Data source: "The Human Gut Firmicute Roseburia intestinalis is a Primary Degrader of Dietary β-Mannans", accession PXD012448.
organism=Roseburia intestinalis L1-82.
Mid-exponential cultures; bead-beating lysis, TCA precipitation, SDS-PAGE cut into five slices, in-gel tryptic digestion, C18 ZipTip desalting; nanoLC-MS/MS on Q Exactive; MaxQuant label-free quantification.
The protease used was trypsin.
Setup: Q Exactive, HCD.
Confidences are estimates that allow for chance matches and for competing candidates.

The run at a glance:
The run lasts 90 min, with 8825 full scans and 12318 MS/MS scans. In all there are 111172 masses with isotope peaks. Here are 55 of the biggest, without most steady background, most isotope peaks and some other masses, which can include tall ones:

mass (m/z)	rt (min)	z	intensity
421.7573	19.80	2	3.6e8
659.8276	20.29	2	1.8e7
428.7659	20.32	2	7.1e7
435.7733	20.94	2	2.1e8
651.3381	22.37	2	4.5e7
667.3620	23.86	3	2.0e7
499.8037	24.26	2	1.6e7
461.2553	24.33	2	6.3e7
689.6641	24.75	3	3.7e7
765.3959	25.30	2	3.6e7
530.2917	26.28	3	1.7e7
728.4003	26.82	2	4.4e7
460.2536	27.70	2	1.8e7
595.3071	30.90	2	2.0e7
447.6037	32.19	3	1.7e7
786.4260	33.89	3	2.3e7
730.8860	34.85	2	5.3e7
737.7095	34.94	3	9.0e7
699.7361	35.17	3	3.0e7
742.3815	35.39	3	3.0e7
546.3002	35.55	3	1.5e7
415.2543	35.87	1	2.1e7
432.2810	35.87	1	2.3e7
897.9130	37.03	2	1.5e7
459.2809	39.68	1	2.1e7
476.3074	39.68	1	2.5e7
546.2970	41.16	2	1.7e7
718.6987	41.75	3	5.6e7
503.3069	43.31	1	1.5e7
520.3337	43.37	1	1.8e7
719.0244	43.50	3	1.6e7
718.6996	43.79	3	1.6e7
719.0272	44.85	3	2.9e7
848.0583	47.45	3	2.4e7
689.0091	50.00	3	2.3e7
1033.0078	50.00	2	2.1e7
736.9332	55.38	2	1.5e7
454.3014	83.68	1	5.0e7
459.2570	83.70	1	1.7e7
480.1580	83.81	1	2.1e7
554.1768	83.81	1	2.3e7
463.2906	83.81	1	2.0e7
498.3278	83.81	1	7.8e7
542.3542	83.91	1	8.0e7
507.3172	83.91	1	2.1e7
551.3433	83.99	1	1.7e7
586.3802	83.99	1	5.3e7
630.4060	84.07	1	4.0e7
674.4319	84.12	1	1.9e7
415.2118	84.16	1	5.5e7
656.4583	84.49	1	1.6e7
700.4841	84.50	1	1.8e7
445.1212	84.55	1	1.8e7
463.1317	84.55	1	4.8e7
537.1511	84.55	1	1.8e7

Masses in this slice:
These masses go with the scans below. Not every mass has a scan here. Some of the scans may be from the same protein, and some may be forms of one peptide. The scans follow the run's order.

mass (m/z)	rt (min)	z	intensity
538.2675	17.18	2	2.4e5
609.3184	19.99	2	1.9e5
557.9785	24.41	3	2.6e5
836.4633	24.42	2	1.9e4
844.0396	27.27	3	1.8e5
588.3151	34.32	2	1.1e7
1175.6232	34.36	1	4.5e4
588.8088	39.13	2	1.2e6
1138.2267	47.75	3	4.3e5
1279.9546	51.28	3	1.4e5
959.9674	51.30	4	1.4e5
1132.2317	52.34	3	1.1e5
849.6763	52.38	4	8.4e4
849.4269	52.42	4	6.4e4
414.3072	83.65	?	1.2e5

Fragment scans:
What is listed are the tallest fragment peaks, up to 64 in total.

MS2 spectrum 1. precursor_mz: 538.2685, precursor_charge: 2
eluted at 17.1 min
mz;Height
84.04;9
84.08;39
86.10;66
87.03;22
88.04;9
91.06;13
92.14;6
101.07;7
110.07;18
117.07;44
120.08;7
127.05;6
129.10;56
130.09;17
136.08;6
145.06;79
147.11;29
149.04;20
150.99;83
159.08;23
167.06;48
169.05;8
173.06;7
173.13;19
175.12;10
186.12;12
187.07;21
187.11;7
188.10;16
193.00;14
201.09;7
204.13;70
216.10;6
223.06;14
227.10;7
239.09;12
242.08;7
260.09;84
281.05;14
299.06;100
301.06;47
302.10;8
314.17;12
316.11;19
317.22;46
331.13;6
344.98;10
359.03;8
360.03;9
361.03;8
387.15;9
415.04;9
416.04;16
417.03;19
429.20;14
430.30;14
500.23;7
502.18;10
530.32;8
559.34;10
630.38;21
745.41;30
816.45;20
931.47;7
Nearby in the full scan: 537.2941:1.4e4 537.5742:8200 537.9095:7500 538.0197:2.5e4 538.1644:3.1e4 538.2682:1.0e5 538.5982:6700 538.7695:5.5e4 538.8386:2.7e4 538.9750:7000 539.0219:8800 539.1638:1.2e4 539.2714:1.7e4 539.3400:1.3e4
Putative IDs:
1. SGDADAEIIGK (very high, 99%)
Peak labels:
147.11,y1
204.13,y2
317.22,y3
430.30,y4
559.34,y5
630.38,y6
745.41,y7
816.45,y8
931.47,y9
145.06,b2
260.09,b3
331.13,b4
129.10,y1-H2O
130.09,y1-NH3
186.12,y2-H2O
187.11,y2-NH3
127.05,b2-H2O
242.08,b3-H2O
117.07,a2
302.10,DAD internal
314.17,AEI internal
316.11,DAE internal
387.15,ADAE internal
429.20,DAEI internal
84.04,immonium E-H2O
84.08,immonium K-NH3
86.10,immonium L/I
88.04,immonium D

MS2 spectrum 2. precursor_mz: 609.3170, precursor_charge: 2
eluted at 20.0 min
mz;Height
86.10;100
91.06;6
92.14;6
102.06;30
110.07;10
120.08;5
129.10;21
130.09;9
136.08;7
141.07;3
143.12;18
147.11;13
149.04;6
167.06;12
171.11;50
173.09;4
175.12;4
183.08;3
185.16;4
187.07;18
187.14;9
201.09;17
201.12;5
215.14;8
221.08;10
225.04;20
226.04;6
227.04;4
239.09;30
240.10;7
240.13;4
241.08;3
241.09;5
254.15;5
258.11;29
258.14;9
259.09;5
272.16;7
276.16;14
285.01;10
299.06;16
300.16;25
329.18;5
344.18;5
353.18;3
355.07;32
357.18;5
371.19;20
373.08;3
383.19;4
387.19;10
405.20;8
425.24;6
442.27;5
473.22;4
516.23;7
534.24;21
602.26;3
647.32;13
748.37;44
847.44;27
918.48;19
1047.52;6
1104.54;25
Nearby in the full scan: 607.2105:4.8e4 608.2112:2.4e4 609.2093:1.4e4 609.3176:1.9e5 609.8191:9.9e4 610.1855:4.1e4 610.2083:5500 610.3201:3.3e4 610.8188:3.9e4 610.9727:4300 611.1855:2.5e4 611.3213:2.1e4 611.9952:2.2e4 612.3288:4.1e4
Putative IDs:
1. LGEAVTIEEEK (very high, 99%)
Peak labels:
147.11,y1
276.16,y2
405.20,y3
534.24,y4
647.32,y5
748.37,y6
847.44,y7
918.48,y8
1047.52,y9
1104.54,y10
171.11,b2
300.16,b3
371.19,b4
129.10,y1-H2O
130.09,y1-NH3
258.14,y2-H2O
387.19,y3-H2O
516.23,y4-H2O
353.18,b4-H2O
143.12,a2
272.16,a3
173.09,EA-CO internal
183.08,EA-H2O internal
187.07,GE internal
187.14,TI-CO internal
201.09,EA internal
201.12,VT internal
215.14,TI internal
241.08,EE-H2O internal
258.11,GEA internal
259.09,EE internal
344.18,TIE internal
357.18,GEAV internal
473.22,TIEE internal
86.10,immonium L/I
102.06,immonium E

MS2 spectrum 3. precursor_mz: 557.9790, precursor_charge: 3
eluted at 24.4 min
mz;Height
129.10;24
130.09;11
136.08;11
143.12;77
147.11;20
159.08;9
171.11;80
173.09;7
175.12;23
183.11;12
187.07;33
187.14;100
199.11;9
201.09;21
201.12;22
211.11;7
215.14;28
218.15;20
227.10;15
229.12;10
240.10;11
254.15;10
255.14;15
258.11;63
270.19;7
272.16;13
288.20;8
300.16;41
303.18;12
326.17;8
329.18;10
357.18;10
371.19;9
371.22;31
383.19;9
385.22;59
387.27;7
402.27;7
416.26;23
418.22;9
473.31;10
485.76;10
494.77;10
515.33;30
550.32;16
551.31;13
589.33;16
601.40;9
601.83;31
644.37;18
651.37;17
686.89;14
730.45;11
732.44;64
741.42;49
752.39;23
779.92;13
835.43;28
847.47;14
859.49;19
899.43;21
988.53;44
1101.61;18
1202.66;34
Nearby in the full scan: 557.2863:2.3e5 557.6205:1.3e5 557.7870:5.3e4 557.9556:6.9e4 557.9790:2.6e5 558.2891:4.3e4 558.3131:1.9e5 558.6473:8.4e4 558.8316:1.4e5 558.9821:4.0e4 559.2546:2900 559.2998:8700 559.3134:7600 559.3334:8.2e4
Against scan 2, this peptide measures about 454.30 Da heavier. Shared peaks include that scan's b2, b3, b4 and y1. Shifted by that mass: scan 2's y2 to 730.45 (y7 here), y3 to 859.49 (y8 here), y4 to 988.53 (y9 here), y5 to 1101.61 (y10 here), y6 to 1202.66 (y11 here).
Putative IDs:
1. LGEAVTIEEEKAALAK (very high, 99%)
Peak labels:
147.11,y1
218.15,y2
402.27,y4
473.31,y5
601.40,y6
730.45,y7
859.49,y8
988.53,y9
494.77,y9++
1101.61,y10
551.31,y10++
1202.66,y11
601.83,y11++
651.37,y12++
686.89,y13++
779.92,y15++
171.11,b2
300.16,b3
371.19,b4
129.10,y1-H2O
130.09,y1-NH3
201.12,y2-NH3
485.76,y9-H2O++
143.12,a2
272.16,a3
240.10,GEA-H2O internal
258.11,GEA internal
329.18,EKA internal
357.18,GEAV internal

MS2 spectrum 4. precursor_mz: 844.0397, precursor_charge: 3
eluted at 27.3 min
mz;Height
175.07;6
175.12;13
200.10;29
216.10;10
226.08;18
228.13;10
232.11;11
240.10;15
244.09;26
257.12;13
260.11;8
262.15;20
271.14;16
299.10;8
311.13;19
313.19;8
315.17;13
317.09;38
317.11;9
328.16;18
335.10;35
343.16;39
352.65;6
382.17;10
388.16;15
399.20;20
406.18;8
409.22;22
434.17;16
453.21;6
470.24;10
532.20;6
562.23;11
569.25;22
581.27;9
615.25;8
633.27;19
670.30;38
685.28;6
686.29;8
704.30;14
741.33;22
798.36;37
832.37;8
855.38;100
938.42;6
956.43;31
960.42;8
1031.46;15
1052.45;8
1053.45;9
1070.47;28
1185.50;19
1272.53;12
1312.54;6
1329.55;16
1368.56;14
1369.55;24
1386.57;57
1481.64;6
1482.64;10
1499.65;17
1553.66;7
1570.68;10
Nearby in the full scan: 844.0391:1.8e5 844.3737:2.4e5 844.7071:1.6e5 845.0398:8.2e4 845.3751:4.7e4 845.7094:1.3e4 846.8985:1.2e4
Putative IDs:
1. SSC[Carbamidomethyl]VQAAQQALGGSDNTGGATC[Carbamidomethyl]FSR (very high, 99%)
Peak labels:
175.12,y1
262.15,y2
409.22,y3
569.25,y4
670.30,y5
741.33,y6
798.36,y7
855.38,y8
956.43,y9
1070.47,y10
1185.50,y11
1272.53,y12
1329.55,y13
1386.57,y14
1499.65,y15
1570.68,y16
175.07,b2
335.10,b3
434.17,b4
562.23,b5
633.27,b6
704.30,b7
832.37,b8
960.42,b9
1031.46,b10
938.42,y9-H2O
1052.45,y10-H2O
1053.45,y10-NH3
1368.56,y14-H2O
1369.55,y14-NH3
685.28,y14-NH3++
1481.64,y15-H2O
1482.64,y15-NH3
1553.66,y16-NH3
317.09,b3-H2O
615.25,b6-H2O
686.29,b7-H2O
406.18,a4
200.10,QA internal
216.10,NT internal
228.13,VQ internal
232.11,C[Carbamidomethyl]V-CO internal
257.12,QQ internal
260.11,C[Carbamidomethyl]V internal
271.14,QAA internal
299.10,SDN-H2O internal
313.19,QAL internal
315.17,LGGS internal
317.11,SDN internal
328.16,AQQ internal
388.16,C[Carbamidomethyl]VQ internal
399.20,QAAQ internal

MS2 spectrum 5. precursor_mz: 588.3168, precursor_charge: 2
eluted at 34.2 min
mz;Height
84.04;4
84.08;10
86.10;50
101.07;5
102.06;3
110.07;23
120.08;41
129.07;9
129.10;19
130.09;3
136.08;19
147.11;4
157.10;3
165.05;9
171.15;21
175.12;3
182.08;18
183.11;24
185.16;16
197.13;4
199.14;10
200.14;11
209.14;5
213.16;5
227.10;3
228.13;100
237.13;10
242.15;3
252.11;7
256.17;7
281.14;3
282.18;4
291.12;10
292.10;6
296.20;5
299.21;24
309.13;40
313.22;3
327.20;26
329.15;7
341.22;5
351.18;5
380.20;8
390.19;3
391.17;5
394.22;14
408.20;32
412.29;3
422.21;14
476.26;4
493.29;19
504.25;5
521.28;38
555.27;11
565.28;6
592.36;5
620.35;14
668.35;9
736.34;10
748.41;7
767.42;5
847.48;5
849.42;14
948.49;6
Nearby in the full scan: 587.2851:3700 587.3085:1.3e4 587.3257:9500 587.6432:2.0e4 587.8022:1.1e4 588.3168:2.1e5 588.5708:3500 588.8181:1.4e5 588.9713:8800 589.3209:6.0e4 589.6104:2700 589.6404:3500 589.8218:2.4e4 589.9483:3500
Putative IDs:
1. AGVVIGNHVFY (very high, 99%)
Peak labels:
182.08,y1
329.15,y2
565.28,y4
736.34,y6
849.42,y7
948.49,y8
129.07,b2
228.13,b3
327.20,b4
748.41,b8
847.48,b9
101.07,a2
200.14,a3
299.21,a4
129.10,GV-CO internal
157.10,GV internal
171.15,VV-CO internal
185.16,VI-CO internal
199.14,VV internal
209.14,HV-CO internal
213.16,VI internal
237.13,HV internal
252.11,NH internal
256.17,GVV internal
309.13,GNH internal
351.18,NHV internal
408.20,GNHV internal
422.21,IGNH internal
86.10,immonium L/I
110.07,immonium H
120.08,immonium F
136.08,immonium Y

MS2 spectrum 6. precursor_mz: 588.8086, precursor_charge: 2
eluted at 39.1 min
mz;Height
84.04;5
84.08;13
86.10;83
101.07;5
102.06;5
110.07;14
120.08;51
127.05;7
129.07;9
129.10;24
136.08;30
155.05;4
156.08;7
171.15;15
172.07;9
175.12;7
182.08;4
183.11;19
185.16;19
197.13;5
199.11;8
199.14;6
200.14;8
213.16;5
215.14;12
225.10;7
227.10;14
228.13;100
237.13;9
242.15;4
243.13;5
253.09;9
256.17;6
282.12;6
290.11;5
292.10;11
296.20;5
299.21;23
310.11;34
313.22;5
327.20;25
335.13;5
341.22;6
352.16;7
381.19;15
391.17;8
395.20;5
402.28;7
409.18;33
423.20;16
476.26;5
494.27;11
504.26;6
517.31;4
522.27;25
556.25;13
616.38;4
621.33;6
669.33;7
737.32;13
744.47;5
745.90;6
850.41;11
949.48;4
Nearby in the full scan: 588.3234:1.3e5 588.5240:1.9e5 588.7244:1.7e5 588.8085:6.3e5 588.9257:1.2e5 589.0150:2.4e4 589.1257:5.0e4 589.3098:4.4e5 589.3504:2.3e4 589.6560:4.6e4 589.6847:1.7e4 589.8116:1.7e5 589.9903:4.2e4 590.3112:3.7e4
Against scan 5, the neutral mass is about 0.98 Da heavier. Shared peaks include scan 5's b2, b3, b4 and y1. Shifted by that mass: scan 5's y6 to 737.32, y7 to 850.41, y8 to 949.48.
Putative IDs:
1. AGVVIGN[Deamidated]HVFY (high, 90%)
Peak labels:
182.08,y1
737.32,y6
850.41,y7
949.48,y8
129.07,b2
228.13,b3
327.20,b4
101.07,a2
200.14,a3
299.21,a4
171.15,VV-CO internal
185.16,VI-CO internal
199.14,VV internal
213.16,VI internal
225.10,N[Deamidated]H-CO internal
237.13,HV internal
253.09,N[Deamidated]H internal
256.17,GVV internal
310.11,GN[Deamidated]H internal
352.16,N[Deamidated]HV internal
409.18,GN[Deamidated]HV internal
423.20,IGN[Deamidated]H internal
86.10,immonium L/I
110.07,immonium H
120.08,immonium F
136.08,immonium Y

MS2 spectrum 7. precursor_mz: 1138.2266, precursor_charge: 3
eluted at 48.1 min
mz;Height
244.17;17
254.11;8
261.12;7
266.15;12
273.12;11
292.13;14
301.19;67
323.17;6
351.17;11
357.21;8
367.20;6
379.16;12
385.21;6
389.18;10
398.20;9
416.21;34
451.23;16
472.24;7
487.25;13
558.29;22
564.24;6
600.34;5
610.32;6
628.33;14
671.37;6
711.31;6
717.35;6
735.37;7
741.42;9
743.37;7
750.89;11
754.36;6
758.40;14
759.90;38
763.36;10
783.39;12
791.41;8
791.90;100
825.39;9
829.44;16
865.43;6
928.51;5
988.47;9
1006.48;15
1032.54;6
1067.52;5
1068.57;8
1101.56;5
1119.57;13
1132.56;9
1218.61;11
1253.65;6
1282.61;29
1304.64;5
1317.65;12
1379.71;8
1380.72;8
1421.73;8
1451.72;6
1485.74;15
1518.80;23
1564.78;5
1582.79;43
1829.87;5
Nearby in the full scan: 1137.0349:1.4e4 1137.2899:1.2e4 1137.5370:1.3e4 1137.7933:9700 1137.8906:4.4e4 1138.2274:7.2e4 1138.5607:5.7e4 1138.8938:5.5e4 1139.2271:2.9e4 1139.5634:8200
Putative IDs:
1. SGAYPSSISGVIYQSGQFPPAGQGM[Oxidation]VASIAAN[Deamidated]GPK isolated at M+1 (high, 90%)
Peak labels:
244.17,y2
301.19,y3
416.21,y4
487.25,y5
558.29,y6
671.37,y7
758.40,y8
829.44,y9
928.51,y10
1132.56,y12
1317.65,y14
1485.74,y16
743.37,y16++
1582.79,y17
791.90,y17++
865.43,y18++
379.16,b4
763.36,b8
1006.48,b11
1119.57,b12
1829.87,b18
398.20,y4-H2O
1068.57,y12-CH4SO
1253.65,y14-CH4SO
1421.73,y16-CH4SO
1518.80,y17-CH4SO
1564.78,y17-H2O
759.90,y17-CH4SO++
783.39,y17-NH3++
988.47,b11-H2O
1101.56,b12-H2O
351.17,a4
735.37,a8
261.12,YP internal
266.15,PPA internal
273.12,QSG internal
292.13,YQ internal
323.17,PPAG internal
357.21,ISGV internal
385.21,PSSI internal
389.18,GAYP internal
451.23,PPAGQ internal
472.24,PSSIS internal

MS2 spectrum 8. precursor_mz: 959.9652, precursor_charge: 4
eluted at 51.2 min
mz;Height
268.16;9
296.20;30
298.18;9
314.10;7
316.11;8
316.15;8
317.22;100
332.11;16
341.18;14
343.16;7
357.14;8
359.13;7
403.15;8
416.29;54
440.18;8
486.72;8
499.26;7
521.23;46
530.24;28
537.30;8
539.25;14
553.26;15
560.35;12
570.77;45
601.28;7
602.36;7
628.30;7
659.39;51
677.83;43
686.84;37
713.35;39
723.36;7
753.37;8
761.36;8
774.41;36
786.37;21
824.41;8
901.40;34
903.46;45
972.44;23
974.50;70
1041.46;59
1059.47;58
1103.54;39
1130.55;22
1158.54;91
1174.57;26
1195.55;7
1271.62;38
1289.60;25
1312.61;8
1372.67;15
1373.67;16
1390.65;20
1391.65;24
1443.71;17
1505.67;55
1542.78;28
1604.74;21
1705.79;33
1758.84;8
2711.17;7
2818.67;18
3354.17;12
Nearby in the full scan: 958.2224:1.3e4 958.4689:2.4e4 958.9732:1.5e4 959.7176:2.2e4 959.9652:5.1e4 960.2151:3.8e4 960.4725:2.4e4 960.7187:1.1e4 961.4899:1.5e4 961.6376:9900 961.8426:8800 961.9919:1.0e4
Putative IDs:
1. VRNEASEDASVITAVSEGTTLTVDTDAEAEDGWVAVK isolated at M+1 (very high, 99%)
Peak labels:
317.22,y3
416.29,y4
602.36,y5
659.39,y6
774.41,y7
903.46,y8
974.50,y9
1103.54,y10
1174.57,y11
1289.60,y12
1390.65,y13
1505.67,y14
1604.74,y15
1705.79,y16
499.26,b4
786.37,b7
901.40,b8
972.44,b9
486.72,b9++
1059.47,b10
530.24,b10++
1158.54,b11
1271.62,b12
1372.67,b13
686.84,b13++
1443.71,b14
1542.78,b15
1758.84,b17
1041.46,b10-H2O
521.23,b10-H2O++
570.77,b11-H2O++
677.83,b13-H2O++
713.35,b14-H2O++
1130.55,a11
314.10,SED-H2O internal
316.11,EDA internal
316.15,VSE internal
332.11,SED internal
359.13,DGW internal
403.15,ASED internal
1373.67,b13 isotope
1391.65,y13 isotope

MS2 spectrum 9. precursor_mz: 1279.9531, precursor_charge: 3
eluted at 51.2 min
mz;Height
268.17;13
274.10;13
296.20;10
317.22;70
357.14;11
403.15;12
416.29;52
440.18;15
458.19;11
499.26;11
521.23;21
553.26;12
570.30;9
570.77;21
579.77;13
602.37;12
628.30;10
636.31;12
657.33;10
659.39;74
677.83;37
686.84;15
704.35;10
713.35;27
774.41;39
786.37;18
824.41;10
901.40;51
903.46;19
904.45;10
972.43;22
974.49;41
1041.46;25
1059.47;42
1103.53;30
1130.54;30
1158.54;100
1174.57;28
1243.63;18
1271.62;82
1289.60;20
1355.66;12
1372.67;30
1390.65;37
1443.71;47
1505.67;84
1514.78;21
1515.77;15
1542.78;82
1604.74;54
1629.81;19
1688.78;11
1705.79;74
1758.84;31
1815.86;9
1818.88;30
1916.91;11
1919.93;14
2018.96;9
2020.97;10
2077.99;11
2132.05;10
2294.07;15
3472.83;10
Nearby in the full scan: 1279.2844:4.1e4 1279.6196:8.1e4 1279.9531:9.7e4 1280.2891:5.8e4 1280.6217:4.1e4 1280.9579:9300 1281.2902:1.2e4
Putative IDs:
1. VRNEASEDASVITAVSEGTTLTVDTDAEAEDGWVAVK isolated at M+2 (very high, 99%)
Peak labels:
317.22,y3
416.29,y4
602.37,y5
659.39,y6
774.41,y7
903.46,y8
974.49,y9
1103.53,y10
1174.57,y11
1289.60,y12
1390.65,y13
1505.67,y14
1604.74,y15
1705.79,y16
1818.88,y17
1919.93,y18
2020.97,y19
2077.99,y20
2294.07,y22
499.26,b4
570.30,b5
657.33,b6
786.37,b7
901.40,b8
972.43,b9
1059.47,b10
1158.54,b11
579.77,b11++
1271.62,b12
636.31,b12++
1372.67,b13
686.84,b13++
1443.71,b14
1542.78,b15
1629.81,b16
1758.84,b17
1815.86,b18
1916.91,b19
1041.46,b10-H2O
521.23,b10-H2O++
570.77,b11-H2O++
677.83,b13-H2O++
713.35,b14-H2O++
1130.54,a11
1243.63,a12
1514.78,a15
274.10,DAS internal
403.15,ASED internal

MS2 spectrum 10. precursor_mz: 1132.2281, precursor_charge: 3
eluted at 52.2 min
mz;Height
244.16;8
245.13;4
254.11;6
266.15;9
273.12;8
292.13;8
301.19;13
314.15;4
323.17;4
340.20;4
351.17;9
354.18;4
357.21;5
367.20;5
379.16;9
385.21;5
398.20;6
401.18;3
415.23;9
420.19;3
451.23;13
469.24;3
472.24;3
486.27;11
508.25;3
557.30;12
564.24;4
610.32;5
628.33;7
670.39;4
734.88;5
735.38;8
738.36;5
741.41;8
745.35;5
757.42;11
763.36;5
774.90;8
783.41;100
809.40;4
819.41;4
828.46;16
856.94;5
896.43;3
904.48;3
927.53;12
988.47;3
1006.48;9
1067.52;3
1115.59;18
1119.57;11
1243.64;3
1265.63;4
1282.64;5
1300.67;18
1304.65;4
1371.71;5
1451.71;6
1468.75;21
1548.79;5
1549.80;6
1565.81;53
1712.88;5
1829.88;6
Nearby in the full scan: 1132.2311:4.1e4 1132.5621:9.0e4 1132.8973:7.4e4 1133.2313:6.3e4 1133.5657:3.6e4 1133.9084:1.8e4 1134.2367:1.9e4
Putative IDs:
1. SGAYPSSISGVIYQSGQFPPAGQGMVASIAANGPK (very high, 99%)
Peak labels:
244.16,y2
301.19,y3
415.23,y4
486.27,y5
557.30,y6
670.39,y7
757.42,y8
828.46,y9
927.53,y10
1115.59,y12
1243.64,y13
1300.67,y14
1371.71,y15
1468.75,y16
734.88,y16++
1565.81,y17
783.41,y17++
1712.88,y18
856.94,y18++
379.16,b4
763.36,b8
1006.48,b11
1119.57,b12
1282.64,b13
1829.88,b18
398.20,y4-NH3
469.24,y5-NH3
1548.79,y17-NH3
774.90,y17-NH3++
745.35,b8-H2O
988.47,b11-H2O
351.17,a4
245.13,FP internal
266.15,PPA internal
273.12,QSG internal
292.13,YQ internal
314.15,AGQG internal
323.17,PPAG internal
354.18,PAGQ internal
357.21,ISGV internal
385.21,PSSI internal
401.18,QSGQ internal
420.19,SGQF internal
451.23,PPAGQ internal
472.24,PSSIS internal
508.25,PPAGQG internal
735.38,y16++ isotope
1549.80,y17-NH3 isotope

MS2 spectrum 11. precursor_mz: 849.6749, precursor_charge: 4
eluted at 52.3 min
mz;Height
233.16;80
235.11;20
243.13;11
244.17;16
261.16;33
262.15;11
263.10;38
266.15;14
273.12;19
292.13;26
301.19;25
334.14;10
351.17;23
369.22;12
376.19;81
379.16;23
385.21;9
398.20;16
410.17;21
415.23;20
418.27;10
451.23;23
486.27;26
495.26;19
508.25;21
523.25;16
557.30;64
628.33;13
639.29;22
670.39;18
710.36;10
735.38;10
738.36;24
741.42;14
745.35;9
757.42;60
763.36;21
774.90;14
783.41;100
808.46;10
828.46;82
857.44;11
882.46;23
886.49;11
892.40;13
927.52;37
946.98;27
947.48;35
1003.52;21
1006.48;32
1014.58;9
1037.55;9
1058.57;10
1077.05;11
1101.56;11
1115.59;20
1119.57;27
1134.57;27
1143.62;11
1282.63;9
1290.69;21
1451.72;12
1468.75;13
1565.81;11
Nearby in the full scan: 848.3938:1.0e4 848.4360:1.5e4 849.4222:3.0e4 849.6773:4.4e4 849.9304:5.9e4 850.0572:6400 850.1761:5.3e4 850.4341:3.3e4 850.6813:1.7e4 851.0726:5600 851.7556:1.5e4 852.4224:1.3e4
Putative IDs:
1. SGAYPSSISGVIYQSGQFPPAGQGMVASIAANGPK isolated at M+1 (high, 90%)
2. SGAYPSSISGVIYQSGQ[Deamidated]FPPAGQGMVASIAANGPK (very low, 5%)
3. SGAYPSSISGVIYQ[Deamidated]SGQFPPAGQGMVASIAANGPK (very low, 5%)
Deamidation and a 13C precursor both add about 1 Da.
Peak labels, assuming the first:
244.17,y2
301.19,y3
415.23,y4
486.27,y5
557.30,y6
670.39,y7
757.42,y8
828.46,y9
927.52,y10
1058.57,y11
1115.59,y12
1468.75,y16
1565.81,y17
783.41,y17++
379.16,b4
763.36,b8
1006.48,b11
1119.57,b12
1282.63,b13
398.20,y4-NH3
1451.72,y16-NH3
774.90,y17-NH3++
745.35,b8-H2O
1101.56,b12-H2O
351.17,a4
235.11,AY internal
266.15,PPA internal
273.12,QSG internal
292.13,YQ internal
385.21,PSSI internal
451.23,PPAGQ internal
508.25,PPAGQG internal

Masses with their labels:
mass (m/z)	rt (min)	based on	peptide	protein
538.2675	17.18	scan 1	SGDADAEIIGK	SH3 domain protein (C7G5R8)
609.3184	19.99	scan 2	LGEAVTIEEEK	SH3 domain protein (C7G5R8)
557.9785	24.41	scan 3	LGEAVTIEEEKAALAK	SH3 domain protein (C7G5R8)
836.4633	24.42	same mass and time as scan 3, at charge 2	LGEAVTIEEEKAALAK	SH3 domain protein (C7G5R8)
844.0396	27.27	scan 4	SSC[Carbamidomethyl]VQAAQQALGGSDNTGGATC[Carbamidomethyl]FSR	SH3 domain protein (C7G5R8)
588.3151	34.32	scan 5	AGVVIGNHVFY	SH3 domain protein (C7G5R8)
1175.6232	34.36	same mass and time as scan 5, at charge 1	AGVVIGNHVFY	SH3 domain protein (C7G5R8)
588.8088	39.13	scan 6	AGVVIGN[Deamidated]HVFY	SH3 domain protein (C7G5R8)
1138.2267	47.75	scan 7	SGAYPSSISGVIYQSGQFPPAGQGM[Oxidation]VASIAAN[Deamidated]GPK isolated at M+1	SH3 domain protein (C7G5R8)
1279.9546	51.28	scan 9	VRNEASEDASVITAVSEGTTLTVDTDAEAEDGWVAVK isolated at M+2	SH3 domain protein (C7G5R8)
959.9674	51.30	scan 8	VRNEASEDASVITAVSEGTTLTVDTDAEAEDGWVAVK isolated at M+1	SH3 domain protein (C7G5R8)
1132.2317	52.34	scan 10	SGAYPSSISGVIYQSGQFPPAGQGMVASIAANGPK	SH3 domain protein (C7G5R8)
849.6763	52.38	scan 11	SGAYPSSISGVIYQSGQFPPAGQGMVASIAANGPK isolated at M+1	SH3 domain protein (C7G5R8)
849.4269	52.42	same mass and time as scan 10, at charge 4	SGAYPSSISGVIYQSGQFPPAGQGMVASIAANGPK	SH3 domain protein (C7G5R8)
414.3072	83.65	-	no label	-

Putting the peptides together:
- Scans 1, 2, 3, 4, 5, 6, 7, 8, 9, 10 and 11: 7 peptides of SH3 domain protein (sleB_3, C7G5R8). These scans cover residues 194-204, 264-300, 319-334, 397-456 and 462-472 of its 472 residues.